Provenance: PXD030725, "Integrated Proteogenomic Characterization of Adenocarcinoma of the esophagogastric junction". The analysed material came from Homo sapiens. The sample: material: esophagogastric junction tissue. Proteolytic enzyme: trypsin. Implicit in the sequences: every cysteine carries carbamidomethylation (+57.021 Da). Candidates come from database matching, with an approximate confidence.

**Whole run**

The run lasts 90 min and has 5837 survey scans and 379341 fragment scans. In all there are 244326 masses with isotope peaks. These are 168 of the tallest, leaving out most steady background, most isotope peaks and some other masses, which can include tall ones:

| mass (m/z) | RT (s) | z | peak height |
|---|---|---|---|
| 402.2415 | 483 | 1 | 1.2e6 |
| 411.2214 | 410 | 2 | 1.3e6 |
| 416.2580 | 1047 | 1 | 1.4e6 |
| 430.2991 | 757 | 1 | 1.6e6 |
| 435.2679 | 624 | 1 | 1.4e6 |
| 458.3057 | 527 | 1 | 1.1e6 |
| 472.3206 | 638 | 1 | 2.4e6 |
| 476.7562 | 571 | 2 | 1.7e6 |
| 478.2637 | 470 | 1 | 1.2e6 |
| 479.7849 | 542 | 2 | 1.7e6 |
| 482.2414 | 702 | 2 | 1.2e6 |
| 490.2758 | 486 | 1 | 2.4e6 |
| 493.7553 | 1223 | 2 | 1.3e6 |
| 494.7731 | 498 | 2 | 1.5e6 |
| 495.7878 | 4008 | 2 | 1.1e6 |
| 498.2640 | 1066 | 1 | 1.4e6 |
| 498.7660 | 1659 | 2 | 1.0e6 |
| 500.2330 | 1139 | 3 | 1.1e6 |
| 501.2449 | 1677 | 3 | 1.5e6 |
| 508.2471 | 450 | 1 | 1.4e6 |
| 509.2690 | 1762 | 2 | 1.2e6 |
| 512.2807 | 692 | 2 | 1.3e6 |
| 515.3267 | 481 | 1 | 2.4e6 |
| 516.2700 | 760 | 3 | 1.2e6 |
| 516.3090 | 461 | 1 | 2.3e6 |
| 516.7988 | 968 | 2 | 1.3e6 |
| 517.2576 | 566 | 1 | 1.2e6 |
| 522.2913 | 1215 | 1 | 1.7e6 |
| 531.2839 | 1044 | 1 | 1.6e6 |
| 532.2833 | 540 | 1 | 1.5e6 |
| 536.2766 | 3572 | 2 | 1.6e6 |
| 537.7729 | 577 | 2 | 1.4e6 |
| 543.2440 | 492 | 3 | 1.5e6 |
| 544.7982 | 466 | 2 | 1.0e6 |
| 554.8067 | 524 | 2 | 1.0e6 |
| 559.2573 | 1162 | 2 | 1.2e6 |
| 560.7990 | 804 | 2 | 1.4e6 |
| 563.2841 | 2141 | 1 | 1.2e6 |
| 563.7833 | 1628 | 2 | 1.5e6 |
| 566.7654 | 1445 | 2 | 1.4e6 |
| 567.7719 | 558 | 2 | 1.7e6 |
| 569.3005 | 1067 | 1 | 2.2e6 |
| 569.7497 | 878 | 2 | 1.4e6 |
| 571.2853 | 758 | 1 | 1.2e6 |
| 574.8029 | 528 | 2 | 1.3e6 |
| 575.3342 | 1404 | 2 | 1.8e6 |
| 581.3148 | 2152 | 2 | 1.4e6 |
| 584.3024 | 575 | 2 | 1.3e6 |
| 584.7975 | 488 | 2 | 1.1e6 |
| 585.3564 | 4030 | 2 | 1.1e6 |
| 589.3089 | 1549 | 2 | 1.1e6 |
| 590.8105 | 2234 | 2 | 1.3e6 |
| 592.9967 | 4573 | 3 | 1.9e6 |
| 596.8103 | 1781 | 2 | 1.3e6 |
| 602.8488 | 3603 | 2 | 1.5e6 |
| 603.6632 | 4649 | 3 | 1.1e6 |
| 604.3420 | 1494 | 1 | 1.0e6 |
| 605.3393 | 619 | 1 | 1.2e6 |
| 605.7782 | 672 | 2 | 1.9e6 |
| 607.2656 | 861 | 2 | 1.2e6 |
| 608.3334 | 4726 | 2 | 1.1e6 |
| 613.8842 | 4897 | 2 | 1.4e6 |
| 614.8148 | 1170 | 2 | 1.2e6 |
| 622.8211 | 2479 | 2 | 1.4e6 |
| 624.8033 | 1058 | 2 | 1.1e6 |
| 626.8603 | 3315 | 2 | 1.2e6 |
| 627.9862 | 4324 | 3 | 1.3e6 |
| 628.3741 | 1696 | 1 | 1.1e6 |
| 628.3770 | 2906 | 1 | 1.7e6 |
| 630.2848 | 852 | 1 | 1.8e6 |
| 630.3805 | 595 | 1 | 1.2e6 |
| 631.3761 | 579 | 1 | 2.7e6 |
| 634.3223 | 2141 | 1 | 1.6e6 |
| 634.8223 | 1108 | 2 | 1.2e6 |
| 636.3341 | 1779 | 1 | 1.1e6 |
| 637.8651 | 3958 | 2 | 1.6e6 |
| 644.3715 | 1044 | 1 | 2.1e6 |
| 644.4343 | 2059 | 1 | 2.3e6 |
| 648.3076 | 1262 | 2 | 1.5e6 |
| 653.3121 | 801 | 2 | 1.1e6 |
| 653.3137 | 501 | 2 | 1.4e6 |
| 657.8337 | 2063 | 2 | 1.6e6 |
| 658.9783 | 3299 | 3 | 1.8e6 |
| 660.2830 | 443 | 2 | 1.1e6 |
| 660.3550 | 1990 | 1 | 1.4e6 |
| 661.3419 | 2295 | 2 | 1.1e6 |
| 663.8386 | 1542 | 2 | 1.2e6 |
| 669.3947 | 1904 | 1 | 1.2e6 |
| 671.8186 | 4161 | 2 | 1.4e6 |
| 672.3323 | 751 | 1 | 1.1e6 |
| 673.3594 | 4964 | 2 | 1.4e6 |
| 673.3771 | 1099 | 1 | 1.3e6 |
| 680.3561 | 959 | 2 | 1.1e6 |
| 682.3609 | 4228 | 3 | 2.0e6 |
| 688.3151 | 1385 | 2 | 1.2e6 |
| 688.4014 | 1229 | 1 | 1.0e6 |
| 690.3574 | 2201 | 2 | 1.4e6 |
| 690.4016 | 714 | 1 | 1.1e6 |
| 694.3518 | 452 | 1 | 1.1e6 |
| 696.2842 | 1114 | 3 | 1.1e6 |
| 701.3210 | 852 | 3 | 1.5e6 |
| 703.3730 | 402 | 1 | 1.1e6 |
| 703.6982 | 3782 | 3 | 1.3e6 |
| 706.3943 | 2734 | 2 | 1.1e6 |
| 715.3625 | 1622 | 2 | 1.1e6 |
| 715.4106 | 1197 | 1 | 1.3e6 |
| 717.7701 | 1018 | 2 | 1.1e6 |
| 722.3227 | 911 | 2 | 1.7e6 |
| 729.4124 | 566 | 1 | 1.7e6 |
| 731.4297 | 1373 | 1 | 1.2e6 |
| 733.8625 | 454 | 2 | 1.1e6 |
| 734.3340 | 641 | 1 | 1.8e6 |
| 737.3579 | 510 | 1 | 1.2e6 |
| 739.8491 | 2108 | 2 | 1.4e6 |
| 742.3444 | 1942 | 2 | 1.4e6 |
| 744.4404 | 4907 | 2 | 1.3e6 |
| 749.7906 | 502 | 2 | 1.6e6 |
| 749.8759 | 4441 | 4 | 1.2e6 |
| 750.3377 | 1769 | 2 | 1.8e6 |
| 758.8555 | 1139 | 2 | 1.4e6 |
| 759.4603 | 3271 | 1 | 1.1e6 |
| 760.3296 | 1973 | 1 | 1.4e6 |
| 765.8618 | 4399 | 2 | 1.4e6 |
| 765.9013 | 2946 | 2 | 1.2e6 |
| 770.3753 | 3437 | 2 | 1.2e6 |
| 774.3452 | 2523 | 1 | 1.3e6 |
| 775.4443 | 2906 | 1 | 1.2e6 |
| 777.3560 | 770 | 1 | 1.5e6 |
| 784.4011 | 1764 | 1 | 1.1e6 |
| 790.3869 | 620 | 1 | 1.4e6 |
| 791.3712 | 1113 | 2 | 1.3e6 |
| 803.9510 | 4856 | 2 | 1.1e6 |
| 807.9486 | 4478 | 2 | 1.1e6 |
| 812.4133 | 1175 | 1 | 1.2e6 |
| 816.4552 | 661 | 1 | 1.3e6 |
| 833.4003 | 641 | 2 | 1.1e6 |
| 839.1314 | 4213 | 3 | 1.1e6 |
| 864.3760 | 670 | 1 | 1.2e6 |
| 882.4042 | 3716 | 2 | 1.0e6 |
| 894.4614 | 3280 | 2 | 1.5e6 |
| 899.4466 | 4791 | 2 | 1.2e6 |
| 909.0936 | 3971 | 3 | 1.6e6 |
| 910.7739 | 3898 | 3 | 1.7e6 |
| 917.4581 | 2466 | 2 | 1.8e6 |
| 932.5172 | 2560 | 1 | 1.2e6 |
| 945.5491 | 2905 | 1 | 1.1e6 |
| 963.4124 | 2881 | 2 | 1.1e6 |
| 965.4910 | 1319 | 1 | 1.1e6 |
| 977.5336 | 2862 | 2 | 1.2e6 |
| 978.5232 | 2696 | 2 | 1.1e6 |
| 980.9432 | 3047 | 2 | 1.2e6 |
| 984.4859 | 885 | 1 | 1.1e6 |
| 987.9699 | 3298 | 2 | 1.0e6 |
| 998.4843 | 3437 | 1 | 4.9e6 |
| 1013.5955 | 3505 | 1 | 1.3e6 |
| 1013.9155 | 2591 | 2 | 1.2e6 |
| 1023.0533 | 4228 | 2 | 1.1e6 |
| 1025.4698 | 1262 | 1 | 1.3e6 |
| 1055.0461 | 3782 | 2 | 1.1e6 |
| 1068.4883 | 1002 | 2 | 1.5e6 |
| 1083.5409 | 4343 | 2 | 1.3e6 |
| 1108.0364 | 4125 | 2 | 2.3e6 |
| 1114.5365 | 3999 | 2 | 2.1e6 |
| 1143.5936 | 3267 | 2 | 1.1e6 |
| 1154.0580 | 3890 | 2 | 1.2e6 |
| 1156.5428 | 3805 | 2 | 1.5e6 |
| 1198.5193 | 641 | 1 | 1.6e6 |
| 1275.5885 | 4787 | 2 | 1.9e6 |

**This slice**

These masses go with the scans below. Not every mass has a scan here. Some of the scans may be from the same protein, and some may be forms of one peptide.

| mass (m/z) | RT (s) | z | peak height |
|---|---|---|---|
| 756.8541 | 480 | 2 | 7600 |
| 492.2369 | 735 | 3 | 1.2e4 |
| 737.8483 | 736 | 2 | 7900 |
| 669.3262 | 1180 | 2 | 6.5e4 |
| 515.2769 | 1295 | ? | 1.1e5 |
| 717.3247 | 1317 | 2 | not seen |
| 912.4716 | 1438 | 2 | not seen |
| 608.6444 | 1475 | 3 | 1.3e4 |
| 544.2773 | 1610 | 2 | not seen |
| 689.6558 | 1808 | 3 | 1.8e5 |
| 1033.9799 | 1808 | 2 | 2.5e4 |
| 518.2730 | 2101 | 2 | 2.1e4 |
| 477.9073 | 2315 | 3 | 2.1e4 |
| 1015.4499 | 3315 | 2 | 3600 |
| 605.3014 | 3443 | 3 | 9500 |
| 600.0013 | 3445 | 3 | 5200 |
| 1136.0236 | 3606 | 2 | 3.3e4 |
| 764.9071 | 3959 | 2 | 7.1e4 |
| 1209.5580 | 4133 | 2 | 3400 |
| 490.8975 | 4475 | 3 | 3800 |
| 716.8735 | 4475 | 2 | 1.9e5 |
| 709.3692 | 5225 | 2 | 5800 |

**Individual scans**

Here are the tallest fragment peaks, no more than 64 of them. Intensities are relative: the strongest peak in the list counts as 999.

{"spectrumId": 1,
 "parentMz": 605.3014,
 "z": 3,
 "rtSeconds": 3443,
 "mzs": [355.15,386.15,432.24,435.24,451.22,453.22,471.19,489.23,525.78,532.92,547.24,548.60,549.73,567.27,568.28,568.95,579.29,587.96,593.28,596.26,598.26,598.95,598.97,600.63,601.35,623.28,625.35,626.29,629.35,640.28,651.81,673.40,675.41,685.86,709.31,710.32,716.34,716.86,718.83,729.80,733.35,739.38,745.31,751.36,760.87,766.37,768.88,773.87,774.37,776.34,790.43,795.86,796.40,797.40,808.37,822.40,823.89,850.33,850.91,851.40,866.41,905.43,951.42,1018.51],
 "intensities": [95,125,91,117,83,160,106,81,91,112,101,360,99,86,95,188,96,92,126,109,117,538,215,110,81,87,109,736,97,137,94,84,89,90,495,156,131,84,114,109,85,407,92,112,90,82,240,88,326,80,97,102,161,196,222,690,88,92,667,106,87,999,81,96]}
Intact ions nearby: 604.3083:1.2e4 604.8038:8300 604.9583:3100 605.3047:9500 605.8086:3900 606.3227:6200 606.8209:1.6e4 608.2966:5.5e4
Possible identities:
- LGPN(deam)YLHIPVNCPYR (confidence 80%)
Peak identities:
y7++ 453.22
y13+++ 548.60
int. PN(deam)YLH 626.29
y5 709.31
int. PN(deam)YLHI 739.38
y12++ 773.87
b7 796.40
y6 808.37
y13++ 822.40
y14++ 850.91
y7 905.43
y8 1018.51

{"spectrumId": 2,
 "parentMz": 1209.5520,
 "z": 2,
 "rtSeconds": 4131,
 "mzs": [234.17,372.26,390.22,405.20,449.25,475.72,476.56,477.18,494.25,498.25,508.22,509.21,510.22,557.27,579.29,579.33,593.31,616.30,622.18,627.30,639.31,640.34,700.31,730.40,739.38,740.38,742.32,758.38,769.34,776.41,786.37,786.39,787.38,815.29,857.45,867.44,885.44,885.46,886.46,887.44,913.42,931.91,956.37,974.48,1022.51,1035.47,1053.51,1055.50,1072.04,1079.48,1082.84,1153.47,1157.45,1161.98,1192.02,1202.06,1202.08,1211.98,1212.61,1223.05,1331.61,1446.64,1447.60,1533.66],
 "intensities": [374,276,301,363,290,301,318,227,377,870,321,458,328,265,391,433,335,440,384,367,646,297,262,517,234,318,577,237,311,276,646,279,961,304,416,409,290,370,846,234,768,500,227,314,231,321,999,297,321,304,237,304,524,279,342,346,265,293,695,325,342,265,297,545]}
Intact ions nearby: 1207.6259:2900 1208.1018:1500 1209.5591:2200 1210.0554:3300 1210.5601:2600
Possible identities:
- FIQSYFVSDYDPTIEDSYTK (confidence 90%)
Peak identities:
y4 498.25
b5 639.31
y6 742.32
a6 758.38
b6-NH3 769.34
b6 786.37
a7 857.45
b7-H2O 867.44
b7 885.46
y9 1053.51
y18++ 1079.48
y11 1331.61
y12 1446.64
y13 1533.66

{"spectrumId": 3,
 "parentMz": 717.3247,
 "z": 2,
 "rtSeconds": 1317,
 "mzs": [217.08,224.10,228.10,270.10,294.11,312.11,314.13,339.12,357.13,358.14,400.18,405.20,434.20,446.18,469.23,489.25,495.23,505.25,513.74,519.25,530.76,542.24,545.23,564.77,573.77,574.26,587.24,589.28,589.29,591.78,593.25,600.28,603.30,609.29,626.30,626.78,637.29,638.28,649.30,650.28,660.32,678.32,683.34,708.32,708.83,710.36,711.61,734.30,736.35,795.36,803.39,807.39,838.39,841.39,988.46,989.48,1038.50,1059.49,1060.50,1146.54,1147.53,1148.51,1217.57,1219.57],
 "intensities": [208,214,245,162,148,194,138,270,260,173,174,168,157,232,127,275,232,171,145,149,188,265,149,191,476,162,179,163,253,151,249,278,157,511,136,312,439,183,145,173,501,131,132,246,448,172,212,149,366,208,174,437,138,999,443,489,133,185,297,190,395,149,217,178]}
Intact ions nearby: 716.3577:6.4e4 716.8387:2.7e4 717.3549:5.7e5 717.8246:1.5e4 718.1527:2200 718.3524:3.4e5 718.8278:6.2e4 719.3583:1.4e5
Possible identities:
- SEASAFGASHHVAY (confidence 99%)
Peak identities:
b2 217.08
b3-H2O 270.10
b4-H2O 357.13
b5 446.18
y4 489.25
y11-H2O++ 564.77
y11++ 573.77
b6 593.25
y12-H2O++ 600.28
y12++ 609.29
y5 626.30
b13++ 626.78
b7 650.28
precursor-H2O++ 708.32
precursor-NH3++ 708.83
y8 841.39
y9 988.46
y10 1059.49
y11 1146.54
y12 1217.57

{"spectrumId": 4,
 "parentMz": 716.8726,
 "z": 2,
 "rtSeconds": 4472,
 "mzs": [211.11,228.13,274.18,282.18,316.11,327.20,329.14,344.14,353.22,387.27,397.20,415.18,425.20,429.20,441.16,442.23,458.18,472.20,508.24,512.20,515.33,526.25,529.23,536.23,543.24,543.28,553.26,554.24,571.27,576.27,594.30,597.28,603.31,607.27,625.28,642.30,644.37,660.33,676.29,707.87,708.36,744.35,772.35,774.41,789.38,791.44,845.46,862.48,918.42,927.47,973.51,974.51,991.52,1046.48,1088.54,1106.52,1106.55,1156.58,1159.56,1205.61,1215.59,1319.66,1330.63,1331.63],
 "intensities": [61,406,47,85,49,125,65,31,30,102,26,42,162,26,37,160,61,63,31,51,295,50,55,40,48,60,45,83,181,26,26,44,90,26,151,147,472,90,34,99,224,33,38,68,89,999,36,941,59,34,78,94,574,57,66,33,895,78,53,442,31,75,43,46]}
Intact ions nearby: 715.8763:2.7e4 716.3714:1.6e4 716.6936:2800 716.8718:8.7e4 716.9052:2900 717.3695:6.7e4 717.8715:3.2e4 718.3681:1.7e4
Possible identities:
- LNVDEAFEQLVR (confidence 99%)
Peak identities:
b2-NH3 211.11
b2 228.13
y2 274.18
int. DEA 316.11
b3 327.20
int. VDE 344.14
y3 387.27
b4-NH3 425.20
b4 442.23
int. NVDE 458.18
y4 515.33
b5-H2O 553.26
b5-NH3 554.24
b5 571.27
y10-H2O++ 594.30
y10++ 603.31
b6-NH3 625.28
b6 642.30
y5 644.37
y11++ 660.33
precursor-H2O++ 707.87
precursor-NH3++ 708.36
b7-NH3 772.35
y6-NH3 774.41
b7 789.38
y6 791.44
y7 862.48
b8 918.42
y8-H2O 973.51
y8-H2O isotope 974.51
y8 991.52
b9 1046.48
y9-H2O 1088.54
y9 1106.55
b10 1159.56
y10 1205.61
y11 1319.66

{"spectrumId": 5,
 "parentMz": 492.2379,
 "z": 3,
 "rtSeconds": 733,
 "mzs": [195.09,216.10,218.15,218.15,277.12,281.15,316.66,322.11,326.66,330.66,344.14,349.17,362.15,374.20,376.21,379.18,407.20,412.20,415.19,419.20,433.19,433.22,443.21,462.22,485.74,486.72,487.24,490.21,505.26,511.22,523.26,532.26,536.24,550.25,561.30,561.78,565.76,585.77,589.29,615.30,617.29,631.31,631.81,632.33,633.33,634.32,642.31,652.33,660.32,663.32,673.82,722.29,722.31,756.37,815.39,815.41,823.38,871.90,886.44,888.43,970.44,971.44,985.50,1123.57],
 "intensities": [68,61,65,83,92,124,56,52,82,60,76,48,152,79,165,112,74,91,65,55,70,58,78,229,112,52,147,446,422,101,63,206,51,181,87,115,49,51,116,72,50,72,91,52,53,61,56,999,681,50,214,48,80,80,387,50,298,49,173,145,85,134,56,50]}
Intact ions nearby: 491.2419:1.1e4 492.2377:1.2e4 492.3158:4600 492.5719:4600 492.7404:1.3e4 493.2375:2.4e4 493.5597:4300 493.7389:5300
Possible identities:
- GASHHVAYFEASAK (confidence 99%)
Peak identities:
b3 216.10
y2 218.15
int. FE 277.12
y6++ 326.66
int. SHH 362.15
y4 376.21
b8++ 412.20
a5 462.22
b9++ 485.74
y5-H2O 487.24
b5 490.21
y5 505.26
int. AYFE 511.22
b10++ 550.25
y10++ 561.78
b11++ 585.77
b6 589.29
a7 632.33
y6-H2O 634.32
b7-H2O 642.31
y6 652.33
b7 660.32
y12++ 673.82
y7 815.39
b8 823.38
y8 886.44
b9 970.44
y9 985.50

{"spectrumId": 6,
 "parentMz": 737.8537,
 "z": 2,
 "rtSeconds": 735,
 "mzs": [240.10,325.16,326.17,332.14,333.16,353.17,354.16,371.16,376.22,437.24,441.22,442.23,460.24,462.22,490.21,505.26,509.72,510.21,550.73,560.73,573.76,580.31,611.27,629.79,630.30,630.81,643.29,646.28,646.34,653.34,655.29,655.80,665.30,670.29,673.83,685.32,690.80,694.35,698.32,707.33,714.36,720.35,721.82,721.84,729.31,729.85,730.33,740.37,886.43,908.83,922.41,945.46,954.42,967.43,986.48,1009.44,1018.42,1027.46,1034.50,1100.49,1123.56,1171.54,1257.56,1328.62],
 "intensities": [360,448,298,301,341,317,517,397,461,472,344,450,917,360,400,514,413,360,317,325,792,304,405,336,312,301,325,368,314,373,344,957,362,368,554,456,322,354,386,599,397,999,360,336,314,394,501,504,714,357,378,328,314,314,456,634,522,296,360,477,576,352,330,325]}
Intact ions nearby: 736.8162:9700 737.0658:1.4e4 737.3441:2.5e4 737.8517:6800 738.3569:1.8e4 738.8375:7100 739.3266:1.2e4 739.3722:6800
Same neutral mass as scan 5, in a different charge state and at about the same time. Shared peaks include scan 5's b5, y4, y5, y8 and y12++.
Possible identities:
- GASHHVAYFEASAK (confidence 99%)
Peak identities:
y4 376.22
a5 462.22
b5 490.21
y5 505.26
b13-H2O++ 655.80
y12++ 673.83
y8 886.43
b12 1257.56
b13 1328.62

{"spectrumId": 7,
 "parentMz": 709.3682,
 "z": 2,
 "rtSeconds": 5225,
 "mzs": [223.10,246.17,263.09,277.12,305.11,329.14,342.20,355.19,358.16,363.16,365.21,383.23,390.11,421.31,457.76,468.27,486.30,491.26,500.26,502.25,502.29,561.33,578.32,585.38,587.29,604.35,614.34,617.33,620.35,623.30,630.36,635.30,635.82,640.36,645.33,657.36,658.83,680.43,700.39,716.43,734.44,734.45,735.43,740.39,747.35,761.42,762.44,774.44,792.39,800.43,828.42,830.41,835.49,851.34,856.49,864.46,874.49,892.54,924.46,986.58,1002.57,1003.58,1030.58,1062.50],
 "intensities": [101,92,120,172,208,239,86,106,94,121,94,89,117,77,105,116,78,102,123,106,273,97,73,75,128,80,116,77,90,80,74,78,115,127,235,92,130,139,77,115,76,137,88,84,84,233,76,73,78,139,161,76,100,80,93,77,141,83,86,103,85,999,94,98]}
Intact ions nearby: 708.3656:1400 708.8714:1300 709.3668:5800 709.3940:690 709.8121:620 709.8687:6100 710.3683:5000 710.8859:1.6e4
Possible identities:
- SALTIQFIQSYF (confidence 85%)
Peak identities:
b5 486.30
b7 761.42
b9 1002.57

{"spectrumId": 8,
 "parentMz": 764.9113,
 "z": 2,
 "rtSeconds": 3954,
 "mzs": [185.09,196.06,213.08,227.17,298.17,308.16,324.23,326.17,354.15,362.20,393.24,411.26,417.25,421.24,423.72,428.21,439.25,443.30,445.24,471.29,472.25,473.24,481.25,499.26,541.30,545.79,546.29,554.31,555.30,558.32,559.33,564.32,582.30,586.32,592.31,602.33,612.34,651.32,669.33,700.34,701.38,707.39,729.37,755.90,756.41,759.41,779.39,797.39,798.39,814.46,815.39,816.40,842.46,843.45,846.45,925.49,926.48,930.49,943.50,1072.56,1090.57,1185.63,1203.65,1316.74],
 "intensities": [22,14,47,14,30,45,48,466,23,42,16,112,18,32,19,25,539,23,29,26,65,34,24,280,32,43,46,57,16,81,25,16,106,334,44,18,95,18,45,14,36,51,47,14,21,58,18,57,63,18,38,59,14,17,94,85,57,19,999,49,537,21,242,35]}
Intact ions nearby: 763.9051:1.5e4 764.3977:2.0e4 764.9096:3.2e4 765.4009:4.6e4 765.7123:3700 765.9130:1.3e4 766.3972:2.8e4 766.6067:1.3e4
Possible identities:
- DPILFPSFIHSQK (confidence 99%)
Peak identities:
a2 185.09
b2 213.08
a3 298.17
b3-H2O 308.16
int. PIL 324.23
b3 326.17
y3 362.20
a4 411.26
b4-H2O 421.24
y7++ 423.72
b4 439.25
int. LFPS 445.24
int. PILF 471.29
y8++ 472.25
y4-H2O 481.25
y4 499.26
y9++ 545.79
y9++ isotope 546.29
a5 558.32
int. PSFIH 582.30
b5 586.32
y10++ 602.33
y5 612.34
int. PSFIHS 669.33
y12++ 707.39
precursor-H2O++ 755.90
precursor-NH3++ 756.41
y6 759.41
y7 846.45
y8-H2O 925.49
y8-NH3 926.48
y8 943.50
y9-H2O 1072.56
y9 1090.57
y10-H2O 1185.63
y10 1203.65
y11 1316.74

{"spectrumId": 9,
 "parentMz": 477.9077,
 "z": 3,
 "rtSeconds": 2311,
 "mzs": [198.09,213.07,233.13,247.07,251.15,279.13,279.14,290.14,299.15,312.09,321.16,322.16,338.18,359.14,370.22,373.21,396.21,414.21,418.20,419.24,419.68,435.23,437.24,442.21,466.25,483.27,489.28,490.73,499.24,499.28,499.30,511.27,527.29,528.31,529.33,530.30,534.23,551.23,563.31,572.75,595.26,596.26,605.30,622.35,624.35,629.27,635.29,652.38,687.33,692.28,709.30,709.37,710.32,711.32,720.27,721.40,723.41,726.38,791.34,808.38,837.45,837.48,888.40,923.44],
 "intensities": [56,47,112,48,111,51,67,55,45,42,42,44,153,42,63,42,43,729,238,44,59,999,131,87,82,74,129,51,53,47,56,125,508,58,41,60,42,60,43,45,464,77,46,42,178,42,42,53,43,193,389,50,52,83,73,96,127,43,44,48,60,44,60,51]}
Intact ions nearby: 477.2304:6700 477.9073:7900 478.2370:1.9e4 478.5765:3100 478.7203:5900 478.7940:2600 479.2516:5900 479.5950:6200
Possible identities:
- YLHIPVNCPYR (confidence 99%)
Peak identities:
int. LH 251.15
y2-NH3 321.16
y2 338.18
b3-H2O 396.21
b3 414.21
y3-NH3 418.20
b7++ 419.24
y3 435.23
b8-NH3++ 490.73
b8++ 499.24
a4 499.30
b4 527.29
y4 595.26
b5 624.35
y5-NH3 692.28
y5 709.30
b6 723.41
y6-NH3 791.34
y6 808.38
b7 837.45
y7-NH3 888.40

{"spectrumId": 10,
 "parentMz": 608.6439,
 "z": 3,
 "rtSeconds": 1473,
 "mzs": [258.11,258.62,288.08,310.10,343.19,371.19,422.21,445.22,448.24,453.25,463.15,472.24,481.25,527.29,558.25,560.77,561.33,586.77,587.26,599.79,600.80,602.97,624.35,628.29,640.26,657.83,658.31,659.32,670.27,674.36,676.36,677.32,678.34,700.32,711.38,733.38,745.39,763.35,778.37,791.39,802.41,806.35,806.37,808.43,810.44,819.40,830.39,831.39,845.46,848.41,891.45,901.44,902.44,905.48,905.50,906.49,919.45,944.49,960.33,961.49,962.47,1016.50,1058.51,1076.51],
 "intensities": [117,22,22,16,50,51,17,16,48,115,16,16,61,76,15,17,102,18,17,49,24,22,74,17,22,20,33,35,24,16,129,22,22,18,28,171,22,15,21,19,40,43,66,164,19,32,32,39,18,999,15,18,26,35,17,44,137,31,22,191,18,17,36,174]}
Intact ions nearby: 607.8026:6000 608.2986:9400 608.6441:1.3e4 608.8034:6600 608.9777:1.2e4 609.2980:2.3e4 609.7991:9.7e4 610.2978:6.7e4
Possible identities:
- KYQEQELPPSPPSAPR (confidence 99%)
Peak identities:
int. QE 258.11
int. QEL 371.19
y9++ 453.25
y5 527.29
b10++ 600.80
precursor-NH3+++ 602.97
y6 624.35
b5-H2O 659.32
b5 677.32
y7 711.38
a6 778.37
y8-NH3 791.39
b6 806.37
y8 808.43
y15++ 848.41
a7 891.45
b7-H2O 901.44
y9 905.48
b7 919.45
b8 1016.50

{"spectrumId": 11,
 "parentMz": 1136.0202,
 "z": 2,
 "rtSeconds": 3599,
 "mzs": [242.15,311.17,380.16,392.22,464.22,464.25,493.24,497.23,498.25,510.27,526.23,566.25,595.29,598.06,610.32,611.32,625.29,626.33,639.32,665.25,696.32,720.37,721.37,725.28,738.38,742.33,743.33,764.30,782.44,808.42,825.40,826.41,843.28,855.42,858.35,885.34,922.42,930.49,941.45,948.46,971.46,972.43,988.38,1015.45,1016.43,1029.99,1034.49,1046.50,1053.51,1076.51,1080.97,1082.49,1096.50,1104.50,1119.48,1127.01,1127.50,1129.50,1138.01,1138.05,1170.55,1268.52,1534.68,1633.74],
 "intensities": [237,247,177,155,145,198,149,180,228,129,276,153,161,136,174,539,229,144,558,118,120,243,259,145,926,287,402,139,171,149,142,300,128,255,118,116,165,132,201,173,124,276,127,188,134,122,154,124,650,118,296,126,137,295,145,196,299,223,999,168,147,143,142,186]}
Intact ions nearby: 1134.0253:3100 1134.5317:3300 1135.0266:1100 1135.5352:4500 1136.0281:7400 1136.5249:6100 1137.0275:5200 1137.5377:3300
Compared with scan 2, this peptide measures about 147.06 Da lighter. Shared peaks include scan 2's y4, y6 and y9. Moved by the same mass: scan 2's b6 to 639.32 (b5 here).
Possible identities:
- IQSYFVSDYDPTIEDSYTK (confidence 80%)
Peak identities:
b2 242.15
b3-H2O 311.17
y4 498.25
int. QSYF 526.23
b5 639.32
b6-H2O 720.37
b6 738.38
y6 742.33
b7 825.40
b8-H2O 922.42
y17++ 1015.45
y9 1053.51
precursor-H2O++ 1127.01
precursor-NH3++ 1127.50

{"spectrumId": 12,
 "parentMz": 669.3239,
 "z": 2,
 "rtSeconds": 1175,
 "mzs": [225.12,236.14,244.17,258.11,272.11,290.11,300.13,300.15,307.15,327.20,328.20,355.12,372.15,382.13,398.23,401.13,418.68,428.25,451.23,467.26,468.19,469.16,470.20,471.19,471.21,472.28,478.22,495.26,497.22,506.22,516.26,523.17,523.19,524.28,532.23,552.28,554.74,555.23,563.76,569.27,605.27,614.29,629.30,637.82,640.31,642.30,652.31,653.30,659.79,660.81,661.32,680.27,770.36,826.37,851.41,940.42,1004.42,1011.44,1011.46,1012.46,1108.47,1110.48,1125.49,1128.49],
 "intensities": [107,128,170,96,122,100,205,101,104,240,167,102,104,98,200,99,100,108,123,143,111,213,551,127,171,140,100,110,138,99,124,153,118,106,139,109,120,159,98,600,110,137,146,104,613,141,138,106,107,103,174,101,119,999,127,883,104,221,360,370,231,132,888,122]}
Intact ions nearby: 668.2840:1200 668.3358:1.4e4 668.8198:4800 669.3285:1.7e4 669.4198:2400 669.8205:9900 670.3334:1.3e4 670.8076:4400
Possible identities:
- LVNANGEAVYCK (confidence 99%)
Peak identities:
int. GEA 258.11
y2-NH3 290.11
int. NAN 300.13
int. EAV 300.15
y2 307.15
int. ANGE 372.15
b4 398.23
y3 470.20
b5-NH3 495.26
y9-H2O++ 497.22
b6-NH3 552.28
y10-NH3++ 554.74
y4 569.27
y5 640.31
precursor-NH3++ 660.81
y7 826.37
b9-NH3 851.41
y8 940.42
y9 1011.46
y9 isotope 1012.46
y10-NH3 1108.47
y10 1125.49

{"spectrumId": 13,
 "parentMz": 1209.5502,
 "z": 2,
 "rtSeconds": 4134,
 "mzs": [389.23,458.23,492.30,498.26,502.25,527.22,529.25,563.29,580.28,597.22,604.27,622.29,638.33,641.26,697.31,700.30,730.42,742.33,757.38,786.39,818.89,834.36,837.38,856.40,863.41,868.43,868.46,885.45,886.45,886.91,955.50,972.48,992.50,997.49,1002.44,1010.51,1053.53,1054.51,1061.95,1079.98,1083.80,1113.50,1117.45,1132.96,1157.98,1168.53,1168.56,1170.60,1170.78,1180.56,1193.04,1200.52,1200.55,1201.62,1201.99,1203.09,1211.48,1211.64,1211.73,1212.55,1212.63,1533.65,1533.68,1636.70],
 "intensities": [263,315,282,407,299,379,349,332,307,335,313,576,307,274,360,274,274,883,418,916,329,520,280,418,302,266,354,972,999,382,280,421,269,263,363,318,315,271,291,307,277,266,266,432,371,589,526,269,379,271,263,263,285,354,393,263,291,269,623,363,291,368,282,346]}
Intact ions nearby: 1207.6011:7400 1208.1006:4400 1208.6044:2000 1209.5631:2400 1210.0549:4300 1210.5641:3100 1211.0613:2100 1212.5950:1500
Same precursor as scan 2 and at about the same time. The peaks in common include that scan's b6, b7, y4, y6, y9 and y13.
Possible identities:
- FIQSYFVSDYDPTIEDSYTK (confidence 90%)
Peak identities:
b4-H2O 458.23
y4 498.26
b5-NH3 622.29
y6 742.33
b6 786.39
y7-H2O 837.38
b7-NH3 868.43
b7 885.45
b7 isotope 886.45
b8 972.48
y9 1053.53
y10 1168.53
precursor-H2O++ 1200.55
y13 1533.65

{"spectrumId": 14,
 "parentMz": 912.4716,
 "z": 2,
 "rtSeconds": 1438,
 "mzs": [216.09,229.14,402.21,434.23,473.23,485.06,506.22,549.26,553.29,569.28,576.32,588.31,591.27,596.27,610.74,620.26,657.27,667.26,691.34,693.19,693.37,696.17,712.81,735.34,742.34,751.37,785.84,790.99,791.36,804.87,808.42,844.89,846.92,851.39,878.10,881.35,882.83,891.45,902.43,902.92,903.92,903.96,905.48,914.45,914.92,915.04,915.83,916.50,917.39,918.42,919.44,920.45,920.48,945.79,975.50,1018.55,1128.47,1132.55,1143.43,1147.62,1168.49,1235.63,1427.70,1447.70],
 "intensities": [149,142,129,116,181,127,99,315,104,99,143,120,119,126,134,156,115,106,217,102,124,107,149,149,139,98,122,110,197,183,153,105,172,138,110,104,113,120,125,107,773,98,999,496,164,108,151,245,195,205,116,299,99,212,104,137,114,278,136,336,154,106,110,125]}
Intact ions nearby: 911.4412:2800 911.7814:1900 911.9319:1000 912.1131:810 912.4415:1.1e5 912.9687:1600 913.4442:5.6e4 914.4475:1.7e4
The same neutral mass as scan 10, in a different charge state. The peaks in common include that scan's b7, y8 and y9.
Possible identities:
- KYQEQELPPSPPSAPR (confidence 90%)
Peak identities:
b3-H2O 402.21
b4 549.26
y8 808.42
a7 891.45
precursor-NH3++ 903.96
y9 905.48
b7 919.44
y10 1018.55
y11 1147.62

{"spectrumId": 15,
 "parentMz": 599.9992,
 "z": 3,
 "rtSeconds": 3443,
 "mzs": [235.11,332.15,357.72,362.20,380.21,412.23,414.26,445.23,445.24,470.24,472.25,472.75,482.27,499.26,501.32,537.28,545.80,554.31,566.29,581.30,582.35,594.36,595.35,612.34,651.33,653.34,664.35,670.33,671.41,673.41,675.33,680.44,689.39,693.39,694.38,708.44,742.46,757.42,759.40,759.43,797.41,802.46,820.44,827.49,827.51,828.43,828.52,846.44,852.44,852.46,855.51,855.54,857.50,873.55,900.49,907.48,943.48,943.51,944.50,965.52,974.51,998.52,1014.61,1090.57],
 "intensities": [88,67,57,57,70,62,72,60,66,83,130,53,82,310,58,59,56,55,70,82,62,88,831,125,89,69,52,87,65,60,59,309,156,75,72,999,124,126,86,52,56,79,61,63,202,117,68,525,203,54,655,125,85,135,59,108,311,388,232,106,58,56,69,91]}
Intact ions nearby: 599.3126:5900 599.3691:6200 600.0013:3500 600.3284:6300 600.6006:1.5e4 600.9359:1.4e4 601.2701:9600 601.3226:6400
Compared with scan 8, the neutral mass is about 269.17 Da heavier. Shared peaks include scan 8's y4, y5, y6, y7, y8, y8++, y9 and y9++.
Possible identities:
- IRDPILFPSFIHSQK (confidence 99%)
Peak identities:
int. SF 235.11
y3 362.20
y6++ 380.21
int. LFPS 445.24
y8++ 472.25
b4 482.27
y4 499.26
y9-NH3++ 537.28
y9++ 545.80
b5 595.35
y5 612.34
a6 680.44
b6 708.44
y6 759.43
a7 827.51
y7-H2O 828.43
y7 846.44
b7 855.51
y8 943.51
y9 1090.57

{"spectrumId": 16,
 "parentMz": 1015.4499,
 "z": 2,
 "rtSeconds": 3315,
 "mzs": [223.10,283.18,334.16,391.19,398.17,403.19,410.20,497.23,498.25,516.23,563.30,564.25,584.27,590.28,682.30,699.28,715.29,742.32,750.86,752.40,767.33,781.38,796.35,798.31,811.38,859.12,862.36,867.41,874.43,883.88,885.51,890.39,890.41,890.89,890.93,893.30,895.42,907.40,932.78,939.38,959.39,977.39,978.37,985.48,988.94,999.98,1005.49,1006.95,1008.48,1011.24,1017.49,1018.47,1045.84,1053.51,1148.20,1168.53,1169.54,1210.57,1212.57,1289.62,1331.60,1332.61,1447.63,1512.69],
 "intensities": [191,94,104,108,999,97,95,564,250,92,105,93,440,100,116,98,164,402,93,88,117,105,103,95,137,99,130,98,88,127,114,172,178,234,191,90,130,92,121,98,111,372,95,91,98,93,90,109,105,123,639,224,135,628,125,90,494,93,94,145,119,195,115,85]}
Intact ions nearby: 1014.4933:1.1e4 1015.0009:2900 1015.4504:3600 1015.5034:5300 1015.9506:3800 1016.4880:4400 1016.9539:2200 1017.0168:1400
Compared with scan 13, this peptide measures about 388.20 Da lighter. Shared peaks include that scan's y4, y6, y9 and y10. Shifted by that mass: that scan's b8 to 584.27 (b5 here).
Possible identities:
- SYFVSDYDPTIEDSYTK (confidence 99%)
Peak identities:
b3 398.17
b4 497.23
y4 498.25
b5 584.27
b6 699.28
y12-NH3++ 715.29
y6 742.32
y13++ 767.33
b7 862.36
y15++ 890.39
y15++ isotope 890.89
b8-H2O 959.39
b8 977.39
y9 1053.51
y10 1168.53
y11 1331.60

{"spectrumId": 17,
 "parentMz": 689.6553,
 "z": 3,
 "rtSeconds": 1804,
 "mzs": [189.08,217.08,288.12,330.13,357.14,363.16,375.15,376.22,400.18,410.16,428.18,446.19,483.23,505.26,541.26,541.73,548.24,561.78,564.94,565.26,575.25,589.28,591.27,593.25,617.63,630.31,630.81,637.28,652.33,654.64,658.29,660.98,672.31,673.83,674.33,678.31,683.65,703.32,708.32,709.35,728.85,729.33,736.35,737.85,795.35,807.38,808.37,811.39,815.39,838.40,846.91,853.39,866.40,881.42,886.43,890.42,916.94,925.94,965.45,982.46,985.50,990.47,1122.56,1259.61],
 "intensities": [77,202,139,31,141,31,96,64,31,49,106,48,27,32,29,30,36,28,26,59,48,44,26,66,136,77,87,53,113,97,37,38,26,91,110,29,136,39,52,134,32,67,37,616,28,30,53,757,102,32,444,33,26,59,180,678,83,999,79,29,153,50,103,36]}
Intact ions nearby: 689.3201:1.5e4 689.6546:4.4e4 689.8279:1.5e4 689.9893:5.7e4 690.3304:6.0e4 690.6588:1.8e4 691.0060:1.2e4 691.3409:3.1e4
Against scan 6, this peptide measures about 592.25 Da heavier. Shared peaks include scan 6's y4, y5, y8 and y12++.
Possible identities:
- SEASAFGASHHVAYFEASAK (confidence 99%)
Peak identities:
a2 189.08
b2 217.08
b3 288.12
b4-H2O 357.14
int. SAFG 363.16
b4 375.15
y4 376.22
b5-H2O 428.18
b5 446.19
y5 505.26
b11++ 541.73
y10++ 561.78
a6 565.26
b6-H2O 575.25
b12++ 591.27
b6 593.25
y18+++ 617.63
y11++ 630.31
y11++ isotope 630.81
y6 652.33
y12++ 673.83
y12++ isotope 674.33
precursor-H2O+++ 683.65
b14++ 708.32
y13++ 709.35
y14-H2O++ 728.85
y14-NH3++ 729.33
y14++ 737.85
y15++ 811.39
y7 815.39
y16-NH3++ 838.40
y16++ 846.91
y17-H2O++ 881.42
y8 886.43
y17++ 890.42
y18-H2O++ 916.94
y18++ 925.94
y9 985.50
y19++ 990.47
y10 1122.56
y11 1259.61

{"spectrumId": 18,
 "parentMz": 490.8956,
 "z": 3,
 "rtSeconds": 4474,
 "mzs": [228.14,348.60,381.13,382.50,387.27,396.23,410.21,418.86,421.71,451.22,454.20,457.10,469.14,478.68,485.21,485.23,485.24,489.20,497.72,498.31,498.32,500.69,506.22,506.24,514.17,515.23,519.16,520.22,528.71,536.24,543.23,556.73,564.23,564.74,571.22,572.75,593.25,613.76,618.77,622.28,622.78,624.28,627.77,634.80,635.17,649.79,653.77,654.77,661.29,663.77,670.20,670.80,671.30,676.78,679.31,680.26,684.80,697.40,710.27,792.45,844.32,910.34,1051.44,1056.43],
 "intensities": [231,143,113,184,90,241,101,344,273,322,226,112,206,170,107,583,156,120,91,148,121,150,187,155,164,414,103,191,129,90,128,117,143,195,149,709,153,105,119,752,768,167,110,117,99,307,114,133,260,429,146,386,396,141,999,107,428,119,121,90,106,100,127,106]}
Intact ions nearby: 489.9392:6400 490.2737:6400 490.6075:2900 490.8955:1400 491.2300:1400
Relative to scan 4, the neutral mass is about 37.93 Da heavier. Shared peaks include scan 4's y3. Shifted by that mass, divided by the ion's charge: scan 4's y10++ to 622.28, y11++ to 679.31.
Possible identities:
- LNVDEAFEQLVR plus a calcium ion in place of two protons (+37.947 Da), site not determined (confidence 85%)
Peak identities:
y3 387.27
y6++ 396.23
precursor-NH3+++ 485.23
y4-NH3 498.31
y8++ 515.23
y9-NH3++ 564.23
y9-NH3++ isotope 564.74
y9++ 572.75
y10++ 622.28
y11-NH3++ 670.80
y11-NH3++ isotope 671.30
y11++ 679.31
b6 680.26

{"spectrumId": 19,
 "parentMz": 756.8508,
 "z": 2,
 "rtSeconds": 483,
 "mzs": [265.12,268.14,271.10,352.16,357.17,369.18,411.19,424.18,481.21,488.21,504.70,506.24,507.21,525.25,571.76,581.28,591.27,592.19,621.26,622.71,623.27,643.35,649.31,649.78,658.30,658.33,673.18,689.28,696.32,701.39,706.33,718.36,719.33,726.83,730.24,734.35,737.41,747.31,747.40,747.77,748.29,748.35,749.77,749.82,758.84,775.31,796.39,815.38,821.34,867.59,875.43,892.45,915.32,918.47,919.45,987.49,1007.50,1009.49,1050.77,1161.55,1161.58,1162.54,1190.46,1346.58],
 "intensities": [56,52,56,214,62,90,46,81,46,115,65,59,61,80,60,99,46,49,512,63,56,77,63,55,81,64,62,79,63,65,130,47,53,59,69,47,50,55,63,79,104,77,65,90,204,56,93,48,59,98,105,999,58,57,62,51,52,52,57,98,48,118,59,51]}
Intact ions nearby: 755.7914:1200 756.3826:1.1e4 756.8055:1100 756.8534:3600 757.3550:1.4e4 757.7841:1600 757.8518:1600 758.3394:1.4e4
Possible identities:
- (+26)-GGGPGPGDPPPSETHK (confidence 30%)
Peak identities:
b5 352.16
b7 506.24
y11++ 581.28
b8 621.26
y13-H2O++ 649.31
y13++ 658.33
y15-H2O++ 706.33
precursor-NH3++ 748.35
b10 815.38
y8-NH3 875.43
y8 892.45
y11 1161.55
y11 isotope 1162.54

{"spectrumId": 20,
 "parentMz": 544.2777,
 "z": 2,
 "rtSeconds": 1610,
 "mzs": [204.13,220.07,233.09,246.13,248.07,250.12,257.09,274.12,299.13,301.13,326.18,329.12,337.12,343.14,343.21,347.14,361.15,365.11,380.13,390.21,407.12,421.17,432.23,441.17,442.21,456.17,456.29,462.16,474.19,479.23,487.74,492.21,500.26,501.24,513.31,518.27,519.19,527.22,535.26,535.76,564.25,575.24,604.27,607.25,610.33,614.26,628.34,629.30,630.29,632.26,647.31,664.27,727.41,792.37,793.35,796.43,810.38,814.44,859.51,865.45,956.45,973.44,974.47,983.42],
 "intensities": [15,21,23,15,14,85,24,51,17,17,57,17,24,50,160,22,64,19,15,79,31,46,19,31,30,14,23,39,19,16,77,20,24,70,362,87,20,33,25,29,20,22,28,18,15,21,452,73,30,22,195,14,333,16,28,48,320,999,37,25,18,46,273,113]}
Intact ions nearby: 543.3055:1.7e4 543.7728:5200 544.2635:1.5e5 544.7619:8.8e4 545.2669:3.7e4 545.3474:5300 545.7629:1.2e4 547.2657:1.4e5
Possible identities:
- ICSVDGIPAR (confidence 99%)
Peak identities:
a2 246.13
b2 274.12
y3-NH3 326.18
int. CSV-H2O 329.12
b3-H2O 343.14
y3 343.21
int. CSV 347.14
b3 361.15
b4-H2O 442.21
y4 456.29
int. CSVD 462.16
y9++ 487.74
y5 513.31
precursor-NH3++ 535.76
b5 575.24
a6 604.27
y6-H2O 610.33
b6-H2O 614.26
y6 628.34
b6 632.26
y7 727.41
y8-H2O 796.43
y8 814.44
y9-H2O 956.45
y9 974.47
Probably co-isolated: NYYEQWGK, 2+, precursor 544.24. Ions: y2 204.13, y3 390.21, y4 518.27, y5 647.31, y6 810.38, y7 973.44

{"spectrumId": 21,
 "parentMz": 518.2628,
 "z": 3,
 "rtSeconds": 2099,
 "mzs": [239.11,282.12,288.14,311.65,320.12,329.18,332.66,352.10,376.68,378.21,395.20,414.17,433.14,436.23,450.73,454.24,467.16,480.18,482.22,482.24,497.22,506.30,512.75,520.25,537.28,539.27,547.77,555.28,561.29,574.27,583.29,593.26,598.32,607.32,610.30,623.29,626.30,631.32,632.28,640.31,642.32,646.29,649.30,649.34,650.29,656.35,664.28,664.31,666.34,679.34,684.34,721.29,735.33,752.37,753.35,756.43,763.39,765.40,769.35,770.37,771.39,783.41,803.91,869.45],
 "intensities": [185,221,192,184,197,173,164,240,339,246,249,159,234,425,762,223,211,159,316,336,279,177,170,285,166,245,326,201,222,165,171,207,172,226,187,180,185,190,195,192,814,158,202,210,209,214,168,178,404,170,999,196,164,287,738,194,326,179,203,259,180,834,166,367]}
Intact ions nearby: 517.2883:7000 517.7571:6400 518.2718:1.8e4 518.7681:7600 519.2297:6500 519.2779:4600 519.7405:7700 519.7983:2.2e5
Possible identities:
- NAIHTFVQSGSHLAA (confidence 99%)
Peak identities:
int. GSH 282.12
b4 436.23
b5-NH3 520.25
b5 537.28
y6 555.28
b12-H2O++ 631.32
b12++ 640.31
y7 642.32
a6 656.35
b6-H2O 666.34
b6 684.34
y8-H2O 752.37
y8-NH3 753.35
b7-H2O 765.40
y8 770.37
b7 783.41
y9 869.45

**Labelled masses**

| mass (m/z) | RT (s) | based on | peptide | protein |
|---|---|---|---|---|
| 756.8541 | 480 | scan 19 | (+26)-GGGPGPGDPPPSETHK (only a guess) | RRAS, if the peptide is right |
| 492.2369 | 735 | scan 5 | GASHHVAYFEASAK | RRAS |
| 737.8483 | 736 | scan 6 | GASHHVAYFEASAK | RRAS |
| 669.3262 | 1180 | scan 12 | LVNANGEAVYCK | CAT |
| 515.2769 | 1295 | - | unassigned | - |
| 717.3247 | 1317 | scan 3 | SEASAFGASHHVAY | RRAS |
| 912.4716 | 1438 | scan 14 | KYQEQELPPSPPSAPR | RRAS |
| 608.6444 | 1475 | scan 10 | KYQEQELPPSPPSAPR | RRAS |
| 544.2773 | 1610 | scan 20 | ICSVDGIPAR | RRAS |
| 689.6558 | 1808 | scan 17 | SEASAFGASHHVAYFEASAK | RRAS |
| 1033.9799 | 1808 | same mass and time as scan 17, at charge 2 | SEASAFGASHHVAYFEASAK | RRAS |
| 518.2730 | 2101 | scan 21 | NAIHTFVQSGSHLAA | CAT |
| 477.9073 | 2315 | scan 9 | YLHIPVNCPYR | CAT |
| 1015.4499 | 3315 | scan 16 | SYFVSDYDPTIEDSYTK | RRAS |
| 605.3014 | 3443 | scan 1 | LGPN(deam)YLHIPVNCPYR (uncertain) | CAT, if the peptide is right |
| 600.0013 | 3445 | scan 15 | IRDPILFPSFIHSQK | CAT |
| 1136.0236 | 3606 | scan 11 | IQSYFVSDYDPTIEDSYTK (uncertain) | RRAS, if the peptide is right |
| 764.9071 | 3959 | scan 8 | DPILFPSFIHSQK | CAT |
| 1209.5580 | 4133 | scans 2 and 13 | FIQSYFVSDYDPTIEDSYTK | RRAS |
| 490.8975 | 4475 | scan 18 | LNVDEAFEQLVR and a calcium ion in place of two protons (+37.947 Da), position not fixed by the fragments | RRAS |
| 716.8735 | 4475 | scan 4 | LNVDEAFEQLVR | RRAS |
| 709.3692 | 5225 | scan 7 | SALTIQFIQSYF | RRAS (or a close relative) |

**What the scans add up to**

- Scans 2, 3, 4, 5, 6, 7, 10, 13, 14, 16, 17, 18 and 20: 9 peptides of Ras-related protein R-Ras (RRAS, P10301). These scans cover residues 43-78, 155-174, 177-188 and 192-207 of its 218 residues. 1 of the peptides could also come from a close relative. Scans 11 and 19 may belong here too.
- Scans 8, 9, 12, 15 and 21: 5 peptides of Catalase (CAT, P04040). These scans cover residues 155-169, 222-233, 370-380 and 507-521 of its 527 residues. Scan 1 may belong here too.